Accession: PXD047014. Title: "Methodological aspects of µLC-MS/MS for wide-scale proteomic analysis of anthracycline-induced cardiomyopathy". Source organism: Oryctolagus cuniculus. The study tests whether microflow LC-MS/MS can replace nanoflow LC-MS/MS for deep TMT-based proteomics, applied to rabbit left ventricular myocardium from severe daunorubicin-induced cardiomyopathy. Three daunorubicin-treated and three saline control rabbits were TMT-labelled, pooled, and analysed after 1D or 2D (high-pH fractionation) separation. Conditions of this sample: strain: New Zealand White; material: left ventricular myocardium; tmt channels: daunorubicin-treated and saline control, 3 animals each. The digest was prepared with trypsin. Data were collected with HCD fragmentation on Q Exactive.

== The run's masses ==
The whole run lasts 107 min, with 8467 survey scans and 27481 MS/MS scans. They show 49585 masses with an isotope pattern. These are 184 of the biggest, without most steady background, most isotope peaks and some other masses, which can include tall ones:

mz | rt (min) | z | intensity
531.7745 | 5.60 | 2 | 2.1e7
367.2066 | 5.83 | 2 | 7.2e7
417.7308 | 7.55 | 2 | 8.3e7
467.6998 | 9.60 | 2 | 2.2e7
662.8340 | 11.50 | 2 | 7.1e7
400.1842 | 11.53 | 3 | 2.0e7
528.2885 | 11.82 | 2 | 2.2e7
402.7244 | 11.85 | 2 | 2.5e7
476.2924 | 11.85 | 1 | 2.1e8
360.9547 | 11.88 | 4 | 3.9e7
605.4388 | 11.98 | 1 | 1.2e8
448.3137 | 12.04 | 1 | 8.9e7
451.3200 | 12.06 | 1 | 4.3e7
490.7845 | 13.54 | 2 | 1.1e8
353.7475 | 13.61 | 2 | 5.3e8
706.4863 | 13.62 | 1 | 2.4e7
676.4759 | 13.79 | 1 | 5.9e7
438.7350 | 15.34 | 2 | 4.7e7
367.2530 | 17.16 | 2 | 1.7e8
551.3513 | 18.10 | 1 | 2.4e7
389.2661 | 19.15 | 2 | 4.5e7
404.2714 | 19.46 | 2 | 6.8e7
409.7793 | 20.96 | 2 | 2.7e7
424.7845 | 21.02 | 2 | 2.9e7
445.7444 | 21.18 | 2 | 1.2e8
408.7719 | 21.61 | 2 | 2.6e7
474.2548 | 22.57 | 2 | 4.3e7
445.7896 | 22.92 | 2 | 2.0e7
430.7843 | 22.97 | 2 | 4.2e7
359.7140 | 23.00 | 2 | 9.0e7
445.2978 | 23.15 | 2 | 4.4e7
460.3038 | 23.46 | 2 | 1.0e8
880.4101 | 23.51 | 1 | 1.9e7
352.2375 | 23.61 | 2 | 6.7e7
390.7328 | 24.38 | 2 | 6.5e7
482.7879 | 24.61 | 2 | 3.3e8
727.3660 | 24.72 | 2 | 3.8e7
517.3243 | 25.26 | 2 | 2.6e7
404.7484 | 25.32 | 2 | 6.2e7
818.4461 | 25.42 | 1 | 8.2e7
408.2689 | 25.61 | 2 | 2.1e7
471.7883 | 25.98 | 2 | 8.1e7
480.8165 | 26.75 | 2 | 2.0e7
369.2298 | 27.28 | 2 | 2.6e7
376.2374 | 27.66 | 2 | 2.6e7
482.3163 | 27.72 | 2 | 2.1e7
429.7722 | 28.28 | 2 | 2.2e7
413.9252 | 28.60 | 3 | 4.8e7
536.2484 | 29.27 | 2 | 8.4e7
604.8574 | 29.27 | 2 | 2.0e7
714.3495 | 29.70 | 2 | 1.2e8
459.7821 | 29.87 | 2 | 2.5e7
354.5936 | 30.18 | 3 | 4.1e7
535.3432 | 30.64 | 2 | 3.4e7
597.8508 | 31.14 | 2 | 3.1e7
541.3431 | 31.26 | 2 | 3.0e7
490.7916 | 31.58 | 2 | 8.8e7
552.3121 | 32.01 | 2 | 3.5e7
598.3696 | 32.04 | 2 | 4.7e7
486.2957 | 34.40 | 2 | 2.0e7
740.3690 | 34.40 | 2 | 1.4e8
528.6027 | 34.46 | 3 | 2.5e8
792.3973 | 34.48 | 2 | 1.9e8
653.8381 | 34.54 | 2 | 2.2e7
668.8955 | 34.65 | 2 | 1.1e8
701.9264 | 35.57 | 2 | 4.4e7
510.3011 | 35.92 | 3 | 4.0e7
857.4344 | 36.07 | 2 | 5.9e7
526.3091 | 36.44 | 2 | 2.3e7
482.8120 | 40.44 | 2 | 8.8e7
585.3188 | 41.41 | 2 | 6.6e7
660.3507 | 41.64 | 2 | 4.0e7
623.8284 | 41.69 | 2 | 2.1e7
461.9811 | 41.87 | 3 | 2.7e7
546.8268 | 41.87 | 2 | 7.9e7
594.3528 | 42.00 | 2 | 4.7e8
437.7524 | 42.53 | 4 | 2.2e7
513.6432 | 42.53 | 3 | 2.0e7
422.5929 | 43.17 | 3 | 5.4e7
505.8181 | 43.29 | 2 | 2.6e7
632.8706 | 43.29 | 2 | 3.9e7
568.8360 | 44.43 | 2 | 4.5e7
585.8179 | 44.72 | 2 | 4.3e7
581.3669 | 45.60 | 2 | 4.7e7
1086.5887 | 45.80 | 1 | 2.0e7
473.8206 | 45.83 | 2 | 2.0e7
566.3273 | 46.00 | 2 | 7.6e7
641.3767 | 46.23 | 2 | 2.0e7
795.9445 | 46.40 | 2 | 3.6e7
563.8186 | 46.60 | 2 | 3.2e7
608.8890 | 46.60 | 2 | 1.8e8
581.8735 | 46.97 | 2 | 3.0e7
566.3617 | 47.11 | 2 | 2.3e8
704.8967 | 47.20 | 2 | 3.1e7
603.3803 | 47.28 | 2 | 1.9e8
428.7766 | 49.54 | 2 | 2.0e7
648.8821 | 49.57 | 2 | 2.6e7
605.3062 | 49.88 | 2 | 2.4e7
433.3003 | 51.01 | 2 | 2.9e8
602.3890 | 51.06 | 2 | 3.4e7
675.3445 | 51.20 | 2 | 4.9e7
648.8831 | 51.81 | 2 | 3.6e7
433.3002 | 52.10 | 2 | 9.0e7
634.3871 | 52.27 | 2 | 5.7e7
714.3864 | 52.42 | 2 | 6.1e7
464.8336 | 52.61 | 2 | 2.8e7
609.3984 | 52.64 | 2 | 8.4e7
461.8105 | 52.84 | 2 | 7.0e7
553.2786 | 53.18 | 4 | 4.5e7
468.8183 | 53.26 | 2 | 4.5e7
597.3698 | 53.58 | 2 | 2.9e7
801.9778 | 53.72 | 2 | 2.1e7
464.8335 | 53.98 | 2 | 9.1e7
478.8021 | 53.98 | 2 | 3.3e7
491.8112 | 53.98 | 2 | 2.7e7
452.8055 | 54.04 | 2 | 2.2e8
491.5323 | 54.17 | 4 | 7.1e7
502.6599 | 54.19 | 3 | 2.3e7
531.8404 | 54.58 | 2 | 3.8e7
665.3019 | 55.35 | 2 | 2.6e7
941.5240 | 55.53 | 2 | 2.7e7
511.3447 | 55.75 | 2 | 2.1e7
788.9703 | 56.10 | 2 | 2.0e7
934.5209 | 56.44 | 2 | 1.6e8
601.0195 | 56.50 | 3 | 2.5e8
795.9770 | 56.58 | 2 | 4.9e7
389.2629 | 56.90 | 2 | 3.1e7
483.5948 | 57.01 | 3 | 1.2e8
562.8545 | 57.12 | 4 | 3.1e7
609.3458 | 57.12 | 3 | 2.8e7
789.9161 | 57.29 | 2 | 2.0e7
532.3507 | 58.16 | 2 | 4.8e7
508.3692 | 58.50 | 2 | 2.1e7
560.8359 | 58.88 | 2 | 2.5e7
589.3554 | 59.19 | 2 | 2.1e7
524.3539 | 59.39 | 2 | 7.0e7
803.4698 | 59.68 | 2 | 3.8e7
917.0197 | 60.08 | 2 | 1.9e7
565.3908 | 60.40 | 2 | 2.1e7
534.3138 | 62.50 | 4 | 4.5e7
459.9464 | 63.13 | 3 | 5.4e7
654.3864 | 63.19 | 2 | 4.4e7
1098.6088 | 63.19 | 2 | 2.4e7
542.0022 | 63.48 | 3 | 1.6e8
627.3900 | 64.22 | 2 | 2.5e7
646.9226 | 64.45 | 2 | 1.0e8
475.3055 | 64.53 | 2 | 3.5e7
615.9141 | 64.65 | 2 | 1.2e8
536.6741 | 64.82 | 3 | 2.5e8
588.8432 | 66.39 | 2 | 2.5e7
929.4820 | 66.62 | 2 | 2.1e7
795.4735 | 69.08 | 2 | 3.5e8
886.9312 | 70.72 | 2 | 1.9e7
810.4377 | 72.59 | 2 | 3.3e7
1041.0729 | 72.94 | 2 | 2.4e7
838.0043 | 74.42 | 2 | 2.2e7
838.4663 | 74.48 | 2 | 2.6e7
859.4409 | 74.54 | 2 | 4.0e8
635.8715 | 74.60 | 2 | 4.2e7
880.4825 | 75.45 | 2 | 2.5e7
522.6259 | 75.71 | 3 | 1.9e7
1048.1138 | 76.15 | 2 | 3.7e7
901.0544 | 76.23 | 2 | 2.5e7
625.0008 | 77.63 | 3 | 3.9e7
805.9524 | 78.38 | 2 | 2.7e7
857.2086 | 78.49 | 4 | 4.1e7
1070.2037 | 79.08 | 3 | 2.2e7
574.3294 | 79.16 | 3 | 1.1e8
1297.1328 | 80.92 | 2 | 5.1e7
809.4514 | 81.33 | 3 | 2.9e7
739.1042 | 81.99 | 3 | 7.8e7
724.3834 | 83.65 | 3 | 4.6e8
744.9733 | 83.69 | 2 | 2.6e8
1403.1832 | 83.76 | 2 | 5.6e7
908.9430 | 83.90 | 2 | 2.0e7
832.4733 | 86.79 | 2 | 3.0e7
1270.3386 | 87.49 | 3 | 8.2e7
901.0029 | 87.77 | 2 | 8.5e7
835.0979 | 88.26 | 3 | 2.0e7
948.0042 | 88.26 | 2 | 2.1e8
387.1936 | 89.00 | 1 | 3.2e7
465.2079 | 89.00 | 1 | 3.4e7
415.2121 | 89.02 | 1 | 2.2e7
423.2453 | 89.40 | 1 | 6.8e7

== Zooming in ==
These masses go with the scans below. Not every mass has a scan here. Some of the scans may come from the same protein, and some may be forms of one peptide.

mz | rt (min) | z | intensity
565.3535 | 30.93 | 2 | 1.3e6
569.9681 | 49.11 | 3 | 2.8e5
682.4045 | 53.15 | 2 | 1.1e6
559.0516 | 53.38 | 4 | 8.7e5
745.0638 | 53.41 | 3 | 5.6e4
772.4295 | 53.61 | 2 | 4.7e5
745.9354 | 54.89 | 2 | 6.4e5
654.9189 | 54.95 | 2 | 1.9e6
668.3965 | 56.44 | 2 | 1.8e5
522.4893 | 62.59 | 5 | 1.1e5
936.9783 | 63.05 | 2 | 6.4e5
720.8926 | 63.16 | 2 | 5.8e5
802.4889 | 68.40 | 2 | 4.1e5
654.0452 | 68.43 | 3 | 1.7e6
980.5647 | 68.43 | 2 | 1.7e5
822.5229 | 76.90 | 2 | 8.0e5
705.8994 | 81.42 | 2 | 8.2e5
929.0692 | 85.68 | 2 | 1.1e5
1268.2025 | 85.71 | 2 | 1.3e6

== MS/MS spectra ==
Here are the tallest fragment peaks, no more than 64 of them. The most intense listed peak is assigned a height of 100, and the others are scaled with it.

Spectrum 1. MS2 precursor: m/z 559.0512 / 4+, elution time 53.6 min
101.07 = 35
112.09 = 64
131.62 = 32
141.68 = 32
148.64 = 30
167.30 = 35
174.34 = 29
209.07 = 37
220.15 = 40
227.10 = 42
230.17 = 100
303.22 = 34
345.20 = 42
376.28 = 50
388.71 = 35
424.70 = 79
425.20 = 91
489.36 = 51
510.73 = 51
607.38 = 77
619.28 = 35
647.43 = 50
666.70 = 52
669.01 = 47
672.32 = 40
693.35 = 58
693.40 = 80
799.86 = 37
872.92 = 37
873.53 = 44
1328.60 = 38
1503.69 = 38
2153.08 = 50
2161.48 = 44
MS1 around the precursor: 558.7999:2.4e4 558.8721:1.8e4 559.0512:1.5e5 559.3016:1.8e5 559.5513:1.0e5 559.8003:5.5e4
Sequence: (tmt)-TC(mmts)RPDGDALRPESALK(tmt) - fairly high
Identified fragments:
- y1, 376.28
- y2, 489.36
- y4, 647.43
- y6, 873.53
- y9²⁺, 607.38
- y11²⁺, 693.40
- b5²⁺, 424.70
- b7²⁺, 510.73
- b14²⁺, 872.92
- b3-NH3, 619.28
- b10-NH3²⁺, 672.32
- a1, 303.22
- imm R-NH3, 112.09
- cleaved tag, 230.17

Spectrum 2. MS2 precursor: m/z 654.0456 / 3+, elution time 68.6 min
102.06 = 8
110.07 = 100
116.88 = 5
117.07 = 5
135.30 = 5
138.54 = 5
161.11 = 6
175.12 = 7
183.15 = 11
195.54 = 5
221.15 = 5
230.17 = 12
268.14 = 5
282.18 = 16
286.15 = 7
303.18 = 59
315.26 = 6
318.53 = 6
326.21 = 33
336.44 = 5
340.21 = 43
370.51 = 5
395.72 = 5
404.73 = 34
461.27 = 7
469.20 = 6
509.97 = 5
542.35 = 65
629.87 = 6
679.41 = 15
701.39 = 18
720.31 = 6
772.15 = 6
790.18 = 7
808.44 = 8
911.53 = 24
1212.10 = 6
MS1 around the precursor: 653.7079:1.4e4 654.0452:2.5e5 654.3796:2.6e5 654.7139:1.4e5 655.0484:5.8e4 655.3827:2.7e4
Sequence: (tmt)-LAAGHELQPLAIVDQR - high
Identified fragments:
- y1, 175.12
- y2, 303.18
- y6, 701.39
- y8, 911.53
- b4, 542.35
- b5, 679.41
- b5²⁺, 340.21
- b6, 808.44
- b6²⁺, 404.73
- b7²⁺, 461.27
- y2-NH3, 286.15
- b6-H2O²⁺, 395.72
- a1, 315.26
- internal PLA, 282.18
- imm E, 102.06
- imm H, 110.07
- cleaved tag, 230.17

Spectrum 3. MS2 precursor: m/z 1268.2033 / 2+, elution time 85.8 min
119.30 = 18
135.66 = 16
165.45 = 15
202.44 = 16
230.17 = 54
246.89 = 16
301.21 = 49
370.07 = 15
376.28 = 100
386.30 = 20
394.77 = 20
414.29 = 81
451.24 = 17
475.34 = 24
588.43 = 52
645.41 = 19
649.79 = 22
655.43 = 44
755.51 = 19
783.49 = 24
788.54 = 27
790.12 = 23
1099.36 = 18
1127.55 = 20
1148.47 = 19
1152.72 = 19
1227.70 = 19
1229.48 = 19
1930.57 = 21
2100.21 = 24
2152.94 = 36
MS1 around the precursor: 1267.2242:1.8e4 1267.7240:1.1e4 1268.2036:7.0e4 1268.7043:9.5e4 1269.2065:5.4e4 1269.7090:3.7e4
Sequence: (tmt)-AILQQLGLNSTC(mmts)DDSILVK(tmt) - fairly high
Identified fragments:
- y1, 376.28
- y2, 475.34
- y3, 588.43
- y5, 788.54
- b1, 301.21
- b2, 414.29
- b4, 655.43
- b5, 783.49
- a2, 386.30
- cleaved tag, 230.17

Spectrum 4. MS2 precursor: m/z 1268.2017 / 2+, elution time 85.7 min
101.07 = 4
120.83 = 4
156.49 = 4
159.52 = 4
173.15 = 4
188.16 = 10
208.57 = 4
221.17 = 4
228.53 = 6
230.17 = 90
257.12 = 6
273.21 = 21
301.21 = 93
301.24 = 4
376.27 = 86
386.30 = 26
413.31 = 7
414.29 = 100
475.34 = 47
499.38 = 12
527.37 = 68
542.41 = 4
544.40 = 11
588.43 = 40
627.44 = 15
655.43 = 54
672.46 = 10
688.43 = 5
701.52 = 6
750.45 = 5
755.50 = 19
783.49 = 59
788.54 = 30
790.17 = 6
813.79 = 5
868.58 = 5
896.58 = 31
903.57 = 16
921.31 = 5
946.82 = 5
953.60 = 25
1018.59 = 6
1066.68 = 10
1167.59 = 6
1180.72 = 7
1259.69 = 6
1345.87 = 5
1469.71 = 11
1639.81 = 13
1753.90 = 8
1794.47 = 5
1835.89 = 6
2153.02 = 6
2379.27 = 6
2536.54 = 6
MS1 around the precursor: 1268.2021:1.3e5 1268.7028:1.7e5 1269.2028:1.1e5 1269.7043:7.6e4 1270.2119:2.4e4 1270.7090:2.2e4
The same precursor as scan 3 and at about the same time. The peaks in common include that scan's b1, b2, b4, b5, y1, y2, y3 and y5.
Sequence: (tmt)-AILQQLGLNSTC(mmts)DDSILVK(tmt) - high
Identified fragments:
- y1, 376.27
- y2, 475.34
- y3, 588.43
- y4, 701.52
- y5, 788.54
- y6, 903.57
- y7, 1018.59
- y8, 1167.59
- y11, 1469.71
- y13, 1639.81
- b1, 301.21
- b2, 414.29
- b3, 527.37
- b4, 655.43
- b5, 783.49
- b6, 896.58
- b7, 953.60
- b8, 1066.68
- b9, 1180.72
- a1, 273.21
- a2, 386.30
- a3, 499.38
- a4, 627.44
- a5, 755.50
- a6, 868.58
- precursor-NH3²⁺, 1259.69
- internal QQ, 257.12
- imm Q, 101.07
- cleaved tag, 230.17

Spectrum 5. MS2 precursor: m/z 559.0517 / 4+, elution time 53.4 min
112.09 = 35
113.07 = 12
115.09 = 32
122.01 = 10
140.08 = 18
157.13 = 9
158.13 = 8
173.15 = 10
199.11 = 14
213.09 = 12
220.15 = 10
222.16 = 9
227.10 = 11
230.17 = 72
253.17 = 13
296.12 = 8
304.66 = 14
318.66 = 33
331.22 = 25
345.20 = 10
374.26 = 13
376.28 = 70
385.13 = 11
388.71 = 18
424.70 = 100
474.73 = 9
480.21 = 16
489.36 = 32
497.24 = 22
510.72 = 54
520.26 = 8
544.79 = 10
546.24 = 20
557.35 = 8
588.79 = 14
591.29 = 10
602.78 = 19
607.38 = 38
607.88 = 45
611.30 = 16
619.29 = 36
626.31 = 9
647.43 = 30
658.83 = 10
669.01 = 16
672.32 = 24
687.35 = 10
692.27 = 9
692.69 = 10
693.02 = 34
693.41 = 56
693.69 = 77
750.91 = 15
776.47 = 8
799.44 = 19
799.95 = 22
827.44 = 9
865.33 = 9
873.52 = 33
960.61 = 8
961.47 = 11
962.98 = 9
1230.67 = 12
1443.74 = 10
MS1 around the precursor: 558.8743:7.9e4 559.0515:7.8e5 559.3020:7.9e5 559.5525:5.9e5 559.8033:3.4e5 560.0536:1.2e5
The same precursor as scan 1 and at about the same time. Recurring here: scan 1's b5²⁺, b7²⁺, y1, y2, y4, y6 and y9²⁺.
Sequence: (tmt)-TC(mmts)RPDGDALRPESALK(tmt) - high
Identified fragments:
- y1, 376.28
- y2, 489.36
- y4, 647.43
- y5, 776.47
- y6, 873.52
- y9²⁺, 607.38
- y12²⁺, 750.91
- y13²⁺, 799.44
- b1, 331.22
- b2, 480.21
- b3²⁺, 318.66
- b5²⁺, 424.70
- b7²⁺, 510.72
- b8²⁺, 546.24
- b9²⁺, 602.78
- b3-NH3, 619.29
- b10-NH3²⁺, 672.32
- internal PE-CO, 199.11
- internal PD, 213.09
- internal PE, 227.10
- internal PDGD, 385.13
- imm R-NH3, 112.09
- cleaved tag, 230.17
- y9²⁺ isotope, 607.88
- y13²⁺ isotope, 799.95

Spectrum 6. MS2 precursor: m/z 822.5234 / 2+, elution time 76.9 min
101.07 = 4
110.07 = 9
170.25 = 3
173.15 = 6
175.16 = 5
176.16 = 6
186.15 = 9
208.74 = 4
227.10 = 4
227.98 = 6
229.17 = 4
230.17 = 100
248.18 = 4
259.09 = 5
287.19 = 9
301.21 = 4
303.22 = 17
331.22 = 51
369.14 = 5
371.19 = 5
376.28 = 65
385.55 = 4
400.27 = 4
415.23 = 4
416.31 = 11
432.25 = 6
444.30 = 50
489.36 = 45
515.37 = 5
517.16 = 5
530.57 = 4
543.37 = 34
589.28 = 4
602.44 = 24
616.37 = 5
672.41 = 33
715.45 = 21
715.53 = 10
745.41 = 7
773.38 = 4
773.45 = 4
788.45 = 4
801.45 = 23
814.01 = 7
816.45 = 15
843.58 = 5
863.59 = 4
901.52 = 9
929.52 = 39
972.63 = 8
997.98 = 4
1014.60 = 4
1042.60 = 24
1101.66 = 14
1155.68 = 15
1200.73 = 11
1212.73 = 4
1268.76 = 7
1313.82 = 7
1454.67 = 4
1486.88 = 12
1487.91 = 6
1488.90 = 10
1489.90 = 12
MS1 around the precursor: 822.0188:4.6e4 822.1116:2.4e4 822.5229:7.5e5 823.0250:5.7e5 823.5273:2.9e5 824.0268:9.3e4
Sequence: (tmt)-TIVEEQLLLK(tmt) - high
Identified fragments:
- y1, 376.28
- y2, 489.36
- y3, 602.44
- y4, 715.53
- y5, 843.58
- y6, 972.63
- y7, 1101.66
- y8, 1200.73
- y9, 1313.82
- b1, 331.22
- b2, 444.30
- b3, 543.37
- b4, 672.41
- b5, 801.45
- b6, 929.52
- b7, 1042.60
- b8, 1155.68
- b9, 1268.76
- a1, 303.22
- a2, 416.31
- a3, 515.37
- a5, 773.45
- a6, 901.52
- a7, 1014.60
- precursor-NH3²⁺, 814.01
- internal EE, 259.09
- internal EQL, 371.19
- imm Q, 101.07
- cleaved tag, 230.17

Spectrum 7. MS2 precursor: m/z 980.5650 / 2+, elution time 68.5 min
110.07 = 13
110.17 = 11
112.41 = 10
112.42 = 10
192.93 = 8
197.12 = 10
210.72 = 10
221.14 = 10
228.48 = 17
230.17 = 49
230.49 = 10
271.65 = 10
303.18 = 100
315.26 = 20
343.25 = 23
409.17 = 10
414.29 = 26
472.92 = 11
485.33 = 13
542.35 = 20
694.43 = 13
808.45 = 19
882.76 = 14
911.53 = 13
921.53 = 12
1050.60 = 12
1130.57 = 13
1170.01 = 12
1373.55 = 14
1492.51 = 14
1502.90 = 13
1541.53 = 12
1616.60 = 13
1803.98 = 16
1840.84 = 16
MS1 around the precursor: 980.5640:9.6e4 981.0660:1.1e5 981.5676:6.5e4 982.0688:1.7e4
Same neutral mass as scan 2, at another charge and at about the same time. The peaks in common include scan 2's b4, b6, y2 and y8.
Sequence: (tmt)-LAAGHELQPLAIVDQR - high
Identified fragments:
- y2, 303.18
- y8, 911.53
- b1, 343.25
- b2, 414.29
- b3, 485.33
- b4, 542.35
- b6, 808.45
- b7, 921.53
- a1, 315.26
- imm H, 110.07
- cleaved tag, 230.17

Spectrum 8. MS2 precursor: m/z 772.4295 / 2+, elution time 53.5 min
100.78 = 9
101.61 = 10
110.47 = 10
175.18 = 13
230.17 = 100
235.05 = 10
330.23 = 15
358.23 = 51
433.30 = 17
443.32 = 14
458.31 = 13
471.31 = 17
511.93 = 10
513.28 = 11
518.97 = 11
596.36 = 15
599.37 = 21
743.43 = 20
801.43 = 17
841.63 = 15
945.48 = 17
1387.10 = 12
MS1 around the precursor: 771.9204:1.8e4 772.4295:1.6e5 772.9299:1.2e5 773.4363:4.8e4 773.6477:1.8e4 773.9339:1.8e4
Sequence: (tmt)-QLQSDFYGK(tmt) - high
Identified fragments:
- y2, 433.30
- y3, 596.36
- y4, 743.43
- y6, 945.48
- b1, 358.23
- b2, 471.31
- b3, 599.37
- b5, 801.43
- a1, 330.23
- a2, 443.32
- cleaved tag, 230.17

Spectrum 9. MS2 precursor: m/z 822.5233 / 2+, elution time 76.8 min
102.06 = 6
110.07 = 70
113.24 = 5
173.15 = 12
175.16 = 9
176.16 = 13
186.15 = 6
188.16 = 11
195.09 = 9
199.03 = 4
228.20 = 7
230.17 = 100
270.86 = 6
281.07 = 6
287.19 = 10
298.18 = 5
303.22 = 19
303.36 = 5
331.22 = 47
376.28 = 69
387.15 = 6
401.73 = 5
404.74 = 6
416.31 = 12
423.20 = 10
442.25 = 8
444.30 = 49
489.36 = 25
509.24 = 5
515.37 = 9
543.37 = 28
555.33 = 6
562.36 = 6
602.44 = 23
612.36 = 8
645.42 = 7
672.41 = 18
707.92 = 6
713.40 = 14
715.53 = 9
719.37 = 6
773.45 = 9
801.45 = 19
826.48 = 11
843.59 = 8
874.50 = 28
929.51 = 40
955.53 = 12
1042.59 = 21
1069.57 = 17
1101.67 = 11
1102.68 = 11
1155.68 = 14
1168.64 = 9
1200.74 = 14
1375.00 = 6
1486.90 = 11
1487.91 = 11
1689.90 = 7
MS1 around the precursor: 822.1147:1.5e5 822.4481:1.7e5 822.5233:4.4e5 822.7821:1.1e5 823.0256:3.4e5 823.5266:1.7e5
The same precursor as scan 6 and at about the same time. The peaks in common include that scan's b8, y1, y2, y3, y4, y5, y7 and y8.
Sequence: (tmt)-TIVEEQLLLK(tmt) - high
Identified fragments:
- y1, 376.28
- y2, 489.36
- y3, 602.44
- y4, 715.53
- y5, 843.59
- y7, 1101.67
- y8, 1200.74
- b1, 331.22
- b2, 444.30
- b3, 543.37
- b4, 672.41
- b5, 801.45
- b6, 929.51
- b7, 1042.59
- b8, 1155.68
- a1, 303.22
- a2, 416.31
- a3, 515.37
- a5, 773.45
- internal EEQ, 387.15
- imm E, 102.06
- cleaved tag, 230.17
- y7 isotope, 1102.68

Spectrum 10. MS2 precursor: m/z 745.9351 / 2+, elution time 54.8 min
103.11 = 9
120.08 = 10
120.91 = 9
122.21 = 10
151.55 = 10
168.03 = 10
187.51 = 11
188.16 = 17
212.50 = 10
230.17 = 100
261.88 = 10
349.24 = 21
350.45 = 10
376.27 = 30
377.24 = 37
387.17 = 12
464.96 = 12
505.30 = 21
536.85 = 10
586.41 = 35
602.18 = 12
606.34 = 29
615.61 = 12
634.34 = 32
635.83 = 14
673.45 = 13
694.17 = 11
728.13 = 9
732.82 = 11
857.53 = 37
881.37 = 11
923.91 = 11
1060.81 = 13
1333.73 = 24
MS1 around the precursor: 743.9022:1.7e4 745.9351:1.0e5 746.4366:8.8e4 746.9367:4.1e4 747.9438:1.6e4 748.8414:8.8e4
Sequence: (tmt)-FQEPSSPIK(tmt) - high
Identified fragments:
- y1, 376.27
- y3, 586.41
- y4, 673.45
- y6, 857.53
- b1, 377.24
- b2, 505.30
- b3, 634.34
- a1, 349.24
- a3, 606.34
- imm F, 120.08
- cleaved tag, 230.17

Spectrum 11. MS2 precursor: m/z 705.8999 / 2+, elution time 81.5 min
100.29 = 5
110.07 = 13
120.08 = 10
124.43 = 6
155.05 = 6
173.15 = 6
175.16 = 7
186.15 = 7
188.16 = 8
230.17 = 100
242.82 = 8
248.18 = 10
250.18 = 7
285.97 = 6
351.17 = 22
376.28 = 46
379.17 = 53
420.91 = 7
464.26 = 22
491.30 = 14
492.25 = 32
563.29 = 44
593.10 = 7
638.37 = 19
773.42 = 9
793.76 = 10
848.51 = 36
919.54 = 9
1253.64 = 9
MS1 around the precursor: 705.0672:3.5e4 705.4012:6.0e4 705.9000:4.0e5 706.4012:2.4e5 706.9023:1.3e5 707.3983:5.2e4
Sequence: (tmt)-C(mmts)IAPIFDK(tmt) - high
Identified fragments:
- y1, 376.28
- y2, 491.30
- y3, 638.37
- y5, 848.51
- y6, 919.54
- b1, 379.17
- b2, 492.25
- b3, 563.29
- b5, 773.42
- a1, 351.17
- a2, 464.26
- imm F, 120.08
- cleaved tag, 230.17

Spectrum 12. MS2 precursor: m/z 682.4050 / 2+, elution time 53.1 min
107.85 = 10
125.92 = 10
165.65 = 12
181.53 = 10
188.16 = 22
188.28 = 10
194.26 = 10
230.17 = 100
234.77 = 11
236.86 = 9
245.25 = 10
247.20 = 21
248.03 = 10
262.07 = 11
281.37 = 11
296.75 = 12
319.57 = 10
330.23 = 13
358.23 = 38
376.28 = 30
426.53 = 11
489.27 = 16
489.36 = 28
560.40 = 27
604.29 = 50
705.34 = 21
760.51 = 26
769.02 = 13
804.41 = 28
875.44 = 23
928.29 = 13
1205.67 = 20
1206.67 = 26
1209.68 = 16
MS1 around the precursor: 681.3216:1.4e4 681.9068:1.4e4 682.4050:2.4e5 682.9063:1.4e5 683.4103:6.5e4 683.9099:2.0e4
Sequence: (tmt)-QMDTVALK(tmt) - high
Identified fragments:
- y1, 376.28
- y2, 489.36
- y3, 560.40
- y4²⁺, 330.23
- y5, 760.51
- b1, 358.23
- b2, 489.27
- b3, 604.29
- b4, 705.34
- b5, 804.41
- b6, 875.44
- cleaved tag, 230.17

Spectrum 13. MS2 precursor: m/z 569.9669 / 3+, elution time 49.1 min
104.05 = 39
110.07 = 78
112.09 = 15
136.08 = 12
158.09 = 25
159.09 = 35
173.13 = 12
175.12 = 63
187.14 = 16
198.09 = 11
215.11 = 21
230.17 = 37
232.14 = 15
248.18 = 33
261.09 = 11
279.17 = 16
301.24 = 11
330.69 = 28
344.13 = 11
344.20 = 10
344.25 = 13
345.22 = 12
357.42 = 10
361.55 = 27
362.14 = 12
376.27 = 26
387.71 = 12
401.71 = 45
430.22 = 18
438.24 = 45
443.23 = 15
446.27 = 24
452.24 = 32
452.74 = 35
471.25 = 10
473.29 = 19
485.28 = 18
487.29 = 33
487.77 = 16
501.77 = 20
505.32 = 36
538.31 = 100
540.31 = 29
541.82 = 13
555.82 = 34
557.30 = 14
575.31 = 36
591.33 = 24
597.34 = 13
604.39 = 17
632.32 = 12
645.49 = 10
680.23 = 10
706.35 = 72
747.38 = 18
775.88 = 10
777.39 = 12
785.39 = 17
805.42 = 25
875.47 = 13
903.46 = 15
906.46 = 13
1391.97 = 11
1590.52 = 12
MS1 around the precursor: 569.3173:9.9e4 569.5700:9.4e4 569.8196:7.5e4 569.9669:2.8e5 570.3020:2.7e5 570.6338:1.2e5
Sequence: (tmt)-RGNMNTVMETIGR - high
Identified fragments:
- y1, 175.12
- y2, 232.14
- y3, 345.22
- y4, 446.27
- y5, 575.31
- y6, 706.35
- y7, 805.42
- y8, 906.46
- b3²⁺, 279.17
- b5²⁺, 401.71
- b6, 903.46
- b6²⁺, 452.24
- b7²⁺, 501.77
- y1-NH3, 158.09
- y2-NH3, 215.11
- y5-H2O, 557.30
- b3-NH3, 540.31
- b5-NH3, 785.39
- b6-H2O²⁺, 443.23
- a6, 875.47
- internal MET-H2O, 344.13
- internal MET, 362.14
- imm M, 104.05
- imm R-NH3, 112.09
- cleaved tag, 230.17
- b6²⁺ isotope, 452.74

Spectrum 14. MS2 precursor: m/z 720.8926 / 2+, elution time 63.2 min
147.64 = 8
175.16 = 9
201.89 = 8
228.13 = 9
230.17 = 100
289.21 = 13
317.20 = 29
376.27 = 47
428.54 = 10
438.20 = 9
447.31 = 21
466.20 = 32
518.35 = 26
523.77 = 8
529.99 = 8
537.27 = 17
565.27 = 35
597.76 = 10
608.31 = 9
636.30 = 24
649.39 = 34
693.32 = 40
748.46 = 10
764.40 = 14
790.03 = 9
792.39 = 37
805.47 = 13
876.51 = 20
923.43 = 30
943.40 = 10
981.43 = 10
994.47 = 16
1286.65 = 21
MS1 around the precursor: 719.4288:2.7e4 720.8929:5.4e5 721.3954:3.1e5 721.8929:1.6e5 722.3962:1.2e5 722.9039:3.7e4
Sequence: (tmt)-SC(mmts)VAGVMAAK(tmt) - high
Identified fragments:
- y1, 376.27
- y2, 447.31
- y3, 518.35
- y4, 649.39
- y5, 748.46
- y6, 805.47
- y7, 876.51
- b1, 317.20
- b2, 466.20
- b3, 565.27
- b4, 636.30
- b5, 693.32
- b6, 792.39
- b7, 923.43
- b8, 994.47
- a1, 289.21
- a2, 438.20
- a3, 537.27
- a4, 608.31
- a6, 764.40
- internal VAG, 228.13
- cleaved tag, 230.17

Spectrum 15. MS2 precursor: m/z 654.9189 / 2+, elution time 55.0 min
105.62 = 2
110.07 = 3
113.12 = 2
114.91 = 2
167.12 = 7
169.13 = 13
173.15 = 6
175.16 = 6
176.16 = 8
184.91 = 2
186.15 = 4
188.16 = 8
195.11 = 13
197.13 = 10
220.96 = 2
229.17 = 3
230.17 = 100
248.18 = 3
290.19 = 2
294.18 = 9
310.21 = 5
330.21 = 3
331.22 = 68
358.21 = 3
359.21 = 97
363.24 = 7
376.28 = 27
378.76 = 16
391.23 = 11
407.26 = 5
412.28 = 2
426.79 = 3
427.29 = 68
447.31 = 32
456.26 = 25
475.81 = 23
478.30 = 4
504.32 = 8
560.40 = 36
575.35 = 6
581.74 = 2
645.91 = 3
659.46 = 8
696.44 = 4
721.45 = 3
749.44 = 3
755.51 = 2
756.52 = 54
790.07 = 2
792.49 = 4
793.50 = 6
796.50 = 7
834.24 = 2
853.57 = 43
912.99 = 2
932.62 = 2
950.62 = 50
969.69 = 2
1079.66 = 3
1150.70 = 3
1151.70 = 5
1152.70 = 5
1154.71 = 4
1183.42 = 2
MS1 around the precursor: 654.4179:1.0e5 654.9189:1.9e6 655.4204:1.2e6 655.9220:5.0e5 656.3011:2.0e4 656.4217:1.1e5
Sequence: (tmt)-EPPPVLAK(tmt) - high
Identified fragments:
- y1, 376.28
- y2, 447.31
- y3, 560.40
- y4, 659.46
- y5, 756.52
- y5²⁺, 378.76
- y6, 853.57
- y6²⁺, 427.29
- y7, 950.62
- y7²⁺, 475.81
- b1, 359.21
- b2, 456.26
- b5, 749.44
- a1, 331.22
- precursor-H2O²⁺, 645.91
- internal PP-CO, 167.12
- internal PV-CO, 169.13
- internal PP, 195.11
- internal PV, 197.13
- internal PPV, 294.18
- internal PVL, 310.21
- internal PPPV, 391.23
- internal PPVL, 407.26
- internal PPVLA, 478.30
- internal PPPVL, 504.32
- internal PPPVLA, 575.35
- cleaved tag, 230.17

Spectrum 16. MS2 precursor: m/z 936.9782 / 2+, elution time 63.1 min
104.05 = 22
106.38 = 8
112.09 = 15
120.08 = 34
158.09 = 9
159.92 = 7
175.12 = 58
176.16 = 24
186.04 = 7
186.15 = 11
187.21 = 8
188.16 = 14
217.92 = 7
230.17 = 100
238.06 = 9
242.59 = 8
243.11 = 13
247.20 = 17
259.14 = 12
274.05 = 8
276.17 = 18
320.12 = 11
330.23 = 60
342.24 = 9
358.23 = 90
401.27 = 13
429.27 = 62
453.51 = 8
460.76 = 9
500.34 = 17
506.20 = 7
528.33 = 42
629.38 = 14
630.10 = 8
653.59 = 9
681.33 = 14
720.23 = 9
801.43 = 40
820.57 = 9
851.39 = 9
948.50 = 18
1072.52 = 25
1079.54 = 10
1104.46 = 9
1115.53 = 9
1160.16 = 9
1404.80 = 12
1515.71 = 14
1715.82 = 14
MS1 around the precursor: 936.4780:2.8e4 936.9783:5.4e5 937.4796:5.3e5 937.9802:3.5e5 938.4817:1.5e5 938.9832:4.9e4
Sequence: (tmt)-QAVTGDFMLNQYTR - high
Identified fragments:
- y1, 175.12
- y2, 276.17
- y5, 681.33
- y8, 1072.52
- y13, 1515.71
- b1, 358.23
- b2, 429.27
- b3, 528.33
- b4, 629.38
- b6, 801.43
- b7, 948.50
- b8, 1079.54
- y1-NH3, 158.09
- y2-NH3, 259.14
- a1, 330.23
- a2, 401.27
- a3, 500.34
- internal NQ, 243.11
- internal GDF, 320.12
- imm M, 104.05
- imm R-NH3, 112.09
- imm F, 120.08
- cleaved tag, 230.17

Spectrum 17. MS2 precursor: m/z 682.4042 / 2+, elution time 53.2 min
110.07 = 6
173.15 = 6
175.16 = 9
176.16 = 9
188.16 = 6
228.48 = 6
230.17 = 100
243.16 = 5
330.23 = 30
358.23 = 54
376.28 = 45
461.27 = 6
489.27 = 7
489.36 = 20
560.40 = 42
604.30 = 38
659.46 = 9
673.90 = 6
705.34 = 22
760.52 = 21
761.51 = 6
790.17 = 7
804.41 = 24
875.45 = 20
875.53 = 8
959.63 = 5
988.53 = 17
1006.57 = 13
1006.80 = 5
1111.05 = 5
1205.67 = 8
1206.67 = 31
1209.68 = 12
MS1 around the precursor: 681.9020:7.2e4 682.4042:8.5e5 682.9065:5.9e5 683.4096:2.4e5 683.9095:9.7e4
The same precursor as scan 12 and at about the same time. The peaks in common include scan 12's b4, b5, b6, y1, y2, y3, y4²⁺ and y5.
Sequence: (tmt)-QMDTVALK(tmt) - high
Identified fragments:
- y1, 376.28
- y2, 489.36
- y3, 560.40
- y4, 659.46
- y4²⁺, 330.23
- y5, 760.52
- b1, 358.23
- b2, 489.27
- b3, 604.30
- b4, 705.34
- b5, 804.41
- b6, 875.45
- b7, 988.53
- a2, 461.27
- precursor-NH3²⁺, 673.90
- cleaved tag, 230.17

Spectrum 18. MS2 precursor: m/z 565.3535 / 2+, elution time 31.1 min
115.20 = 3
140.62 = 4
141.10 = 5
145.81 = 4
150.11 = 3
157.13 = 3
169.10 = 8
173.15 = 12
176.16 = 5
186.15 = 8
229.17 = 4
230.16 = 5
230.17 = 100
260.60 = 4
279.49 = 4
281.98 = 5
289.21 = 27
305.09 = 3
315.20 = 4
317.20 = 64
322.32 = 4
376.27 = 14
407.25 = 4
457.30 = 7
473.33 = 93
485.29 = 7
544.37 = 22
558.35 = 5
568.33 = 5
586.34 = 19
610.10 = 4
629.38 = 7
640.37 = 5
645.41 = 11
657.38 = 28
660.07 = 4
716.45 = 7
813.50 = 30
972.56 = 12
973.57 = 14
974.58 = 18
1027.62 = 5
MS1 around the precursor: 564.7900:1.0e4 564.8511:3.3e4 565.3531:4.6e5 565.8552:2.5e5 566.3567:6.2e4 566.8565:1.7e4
Sequence: (tmt)-SPATAPK(tmt) - high
Identified fragments:
- y1, 376.27
- y2, 473.33
- y3, 544.37
- y4, 645.41
- y5, 716.45
- y6, 813.50
- y6²⁺, 407.25
- b1, 317.20
- b3, 485.29
- b4, 586.34
- b5, 657.38
- b4-H2O, 568.33
- a1, 289.21
- a3, 457.30
- a4, 558.35
- a5, 629.38
- internal PA-CO, 141.10
- internal PA, 169.10
- cleaved tag, 230.17

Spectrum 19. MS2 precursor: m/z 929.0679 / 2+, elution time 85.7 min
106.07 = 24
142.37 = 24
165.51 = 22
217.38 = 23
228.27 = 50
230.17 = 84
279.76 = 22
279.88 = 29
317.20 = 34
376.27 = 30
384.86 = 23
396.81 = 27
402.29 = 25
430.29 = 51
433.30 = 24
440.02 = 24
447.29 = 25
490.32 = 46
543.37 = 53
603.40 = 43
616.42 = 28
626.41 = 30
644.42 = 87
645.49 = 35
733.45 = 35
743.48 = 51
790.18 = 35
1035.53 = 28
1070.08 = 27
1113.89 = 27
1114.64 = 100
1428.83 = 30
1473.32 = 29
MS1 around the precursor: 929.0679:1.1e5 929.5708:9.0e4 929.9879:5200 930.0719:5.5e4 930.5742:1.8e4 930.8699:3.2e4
Sequence: (tmt)-SILTVPWVELGGK(tmt) - high
Identified fragments:
- y1, 376.27
- y2, 433.30
- y3, 490.32
- y4, 603.40
- y8, 1114.64
- b1, 317.20
- b2, 430.29
- b3, 543.37
- b4, 644.42
- b5, 743.48
- b4-H2O, 626.41
- a2, 402.29
- a4, 616.42
- cleaved tag, 230.17

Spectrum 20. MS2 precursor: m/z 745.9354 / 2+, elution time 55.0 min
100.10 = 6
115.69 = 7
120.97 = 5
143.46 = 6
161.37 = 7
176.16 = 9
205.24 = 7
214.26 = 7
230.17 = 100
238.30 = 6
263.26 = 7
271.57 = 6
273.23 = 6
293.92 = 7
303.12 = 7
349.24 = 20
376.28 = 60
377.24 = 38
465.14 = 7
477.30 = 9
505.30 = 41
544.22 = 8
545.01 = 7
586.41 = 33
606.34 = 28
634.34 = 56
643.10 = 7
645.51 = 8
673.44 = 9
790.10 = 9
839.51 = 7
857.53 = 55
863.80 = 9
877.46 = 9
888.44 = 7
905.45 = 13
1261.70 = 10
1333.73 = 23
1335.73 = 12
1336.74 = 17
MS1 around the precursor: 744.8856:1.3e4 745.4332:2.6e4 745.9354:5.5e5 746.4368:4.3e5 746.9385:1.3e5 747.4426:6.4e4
The same precursor as scan 10 and at about the same time. Shared peaks include that scan's b1, b2, b3, y1, y3, y4 and y6.
Sequence: (tmt)-FQEPSSPIK(tmt) - high
Identified fragments:
- y1, 376.28
- y3, 586.41
- y4, 673.44
- y6, 857.53
- b1, 377.24
- b2, 505.30
- b3, 634.34
- b6, 905.45
- y6-H2O, 839.51
- b6-NH3, 888.44
- a1, 349.24
- a2, 477.30
- a3, 606.34
- a6, 877.46
- cleaved tag, 230.17

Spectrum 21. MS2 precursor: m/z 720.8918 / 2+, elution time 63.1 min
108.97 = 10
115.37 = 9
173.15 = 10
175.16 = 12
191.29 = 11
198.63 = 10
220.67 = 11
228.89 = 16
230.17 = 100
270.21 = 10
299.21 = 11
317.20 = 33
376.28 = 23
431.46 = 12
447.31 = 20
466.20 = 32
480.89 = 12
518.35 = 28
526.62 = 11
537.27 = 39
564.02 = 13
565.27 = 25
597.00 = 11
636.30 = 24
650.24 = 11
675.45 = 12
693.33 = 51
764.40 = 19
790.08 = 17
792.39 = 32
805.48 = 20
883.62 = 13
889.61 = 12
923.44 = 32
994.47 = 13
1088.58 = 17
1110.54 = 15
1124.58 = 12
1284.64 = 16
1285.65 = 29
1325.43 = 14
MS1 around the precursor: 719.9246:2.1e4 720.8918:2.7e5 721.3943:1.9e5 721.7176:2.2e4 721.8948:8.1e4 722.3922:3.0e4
Same precursor as scan 14 and at about the same time. Shared peaks include that scan's b5, b6, b7, b8, y1, y2, y3 and y6.
Sequence: (tmt)-SC(mmts)VAGVMAAK(tmt) - high
Identified fragments:
- y1, 376.28
- y2, 447.31
- y3, 518.35
- y6, 805.48
- y9, 1124.58
- b1, 317.20
- b2, 466.20
- b3, 565.27
- b4, 636.30
- b5, 693.33
- b6, 792.39
- b7, 923.44
- b8, 994.47
- a3, 537.27
- a6, 764.40
- cleaved tag, 230.17

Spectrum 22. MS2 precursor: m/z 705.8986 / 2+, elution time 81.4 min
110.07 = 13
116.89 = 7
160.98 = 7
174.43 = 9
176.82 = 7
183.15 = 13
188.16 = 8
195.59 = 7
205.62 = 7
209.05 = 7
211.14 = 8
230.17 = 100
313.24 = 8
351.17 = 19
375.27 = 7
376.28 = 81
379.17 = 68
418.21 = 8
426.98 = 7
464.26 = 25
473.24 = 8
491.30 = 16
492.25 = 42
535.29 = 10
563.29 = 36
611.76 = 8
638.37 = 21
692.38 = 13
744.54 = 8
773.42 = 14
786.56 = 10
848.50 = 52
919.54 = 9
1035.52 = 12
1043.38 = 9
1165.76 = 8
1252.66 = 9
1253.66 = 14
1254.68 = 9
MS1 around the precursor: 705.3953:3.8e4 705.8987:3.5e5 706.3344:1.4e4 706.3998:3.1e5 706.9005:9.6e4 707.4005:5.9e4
The same precursor as scan 11 and at about the same time. The peaks in common include scan 11's b2, b3, b5, y1, y2, y3, y5 and y6.
Sequence: (tmt)-C(mmts)IAPIFDK(tmt) - high
Identified fragments:
- y1, 376.28
- y2, 491.30
- y3, 638.37
- y5, 848.50
- y6, 919.54
- b1, 379.17
- b2, 492.25
- b3, 563.29
- b5, 773.42
- b7, 1035.52
- a1, 351.17
- a2, 464.26
- a3, 535.29
- internal PI-CO, 183.15
- internal PI, 211.14
- internal PIFD, 473.24
- cleaved tag, 230.17

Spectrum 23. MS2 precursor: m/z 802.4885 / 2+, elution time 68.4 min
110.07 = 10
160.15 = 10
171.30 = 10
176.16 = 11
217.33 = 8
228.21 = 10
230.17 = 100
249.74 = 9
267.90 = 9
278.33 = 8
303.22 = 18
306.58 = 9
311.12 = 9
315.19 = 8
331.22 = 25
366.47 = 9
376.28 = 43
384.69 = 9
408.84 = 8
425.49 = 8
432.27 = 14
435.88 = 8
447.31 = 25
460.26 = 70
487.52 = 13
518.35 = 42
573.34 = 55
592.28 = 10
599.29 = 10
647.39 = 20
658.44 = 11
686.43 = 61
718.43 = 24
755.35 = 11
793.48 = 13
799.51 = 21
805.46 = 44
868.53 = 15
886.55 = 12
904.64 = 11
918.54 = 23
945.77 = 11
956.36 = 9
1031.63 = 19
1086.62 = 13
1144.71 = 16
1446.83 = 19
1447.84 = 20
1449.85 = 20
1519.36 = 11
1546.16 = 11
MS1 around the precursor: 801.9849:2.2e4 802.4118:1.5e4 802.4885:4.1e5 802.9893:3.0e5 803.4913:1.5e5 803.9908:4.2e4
Sequence: (tmt)-TELLLSAEAAK(tmt) - high
Identified fragments:
- y1, 376.28
- y2, 447.31
- y3, 518.35
- y4, 647.39
- y5, 718.43
- y6, 805.46
- y7, 918.54
- y8, 1031.63
- y9, 1144.71
- b1, 331.22
- b2, 460.26
- b3, 573.34
- b4, 686.43
- b5, 799.51
- b6, 886.55
- b8, 1086.62
- b6-H2O, 868.53
- a1, 303.22
- a2, 432.27
- a4, 658.44
- precursor-H2O²⁺, 793.48
- cleaved tag, 230.17

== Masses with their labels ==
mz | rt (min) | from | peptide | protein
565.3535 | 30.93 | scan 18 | (tmt)-SPATAPK(tmt) | ARHGAP1
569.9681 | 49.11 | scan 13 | (tmt)-RGNMNTVMETIGR | ACAD9
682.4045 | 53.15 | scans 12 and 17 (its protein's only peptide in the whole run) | (tmt)-QMDTVALK(tmt) | CZIB (rests on one peptide)
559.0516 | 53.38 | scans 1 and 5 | (tmt)-TC(mmts)RPDGDALRPESALK(tmt) | FBLN2
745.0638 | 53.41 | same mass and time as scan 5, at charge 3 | (tmt)-TC(mmts)RPDGDALRPESALK(tmt) | FBLN2
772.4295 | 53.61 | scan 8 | (tmt)-QLQSDFYGK(tmt) | EEA1
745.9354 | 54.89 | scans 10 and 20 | (tmt)-FQEPSSPIK(tmt) | MYPN
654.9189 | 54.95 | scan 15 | (tmt)-EPPPVLAK(tmt) | MYPN
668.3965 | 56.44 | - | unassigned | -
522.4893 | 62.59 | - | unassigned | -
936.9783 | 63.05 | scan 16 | (tmt)-QAVTGDFMLNQYTR | KYAT1
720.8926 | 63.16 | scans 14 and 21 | (tmt)-SC(mmts)VAGVMAAK(tmt) | FBLN2
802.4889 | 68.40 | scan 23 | (tmt)-TELLLSAEAAK(tmt) | EEA1
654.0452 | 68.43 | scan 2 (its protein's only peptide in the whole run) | (tmt)-LAAGHELQPLAIVDQR | GJA1 (rests on one peptide)
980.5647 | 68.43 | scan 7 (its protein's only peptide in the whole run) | (tmt)-LAAGHELQPLAIVDQR | GJA1 (rests on one peptide)
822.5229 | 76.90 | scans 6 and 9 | (tmt)-TIVEEQLLLK(tmt) | ACAD9
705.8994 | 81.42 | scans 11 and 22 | (tmt)-C(mmts)IAPIFDK(tmt) | MYPN
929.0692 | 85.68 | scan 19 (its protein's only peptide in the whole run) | (tmt)-SILTVPWVELGGK(tmt) | OSBPL11 (rests on one peptide)
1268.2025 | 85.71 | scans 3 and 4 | (tmt)-AILQQLGLNSTC(mmts)DDSILVK(tmt) | HK1

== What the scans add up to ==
- Scans 1, 5, 14 and 21: 2 peptides of Fibulin-2 (FBLN2, A0A5F9CZH3). These scans cover residues 547-556 and 702-717 of its 1286 residues.
- Scans 6, 9 and 13: 2 peptides of Complex I assembly factor ACAD9, mitochondrial (ACAD9, G1T1P3). These scans cover residues 457-469 and 522-531 of its 621 residues.
- Scans 8 and 23: 2 peptides of Early endosome antigen 1 (EEA1, G1SWY6). These scans cover residues 607-617 and 942-950 of its 1323 residues.
- Scans 10, 11, 15, 20 and 22: 3 peptides of Myopalladin (MYPN, G1SY79). These scans cover residues 701-717 and 1003-1010 of its 1381 residues.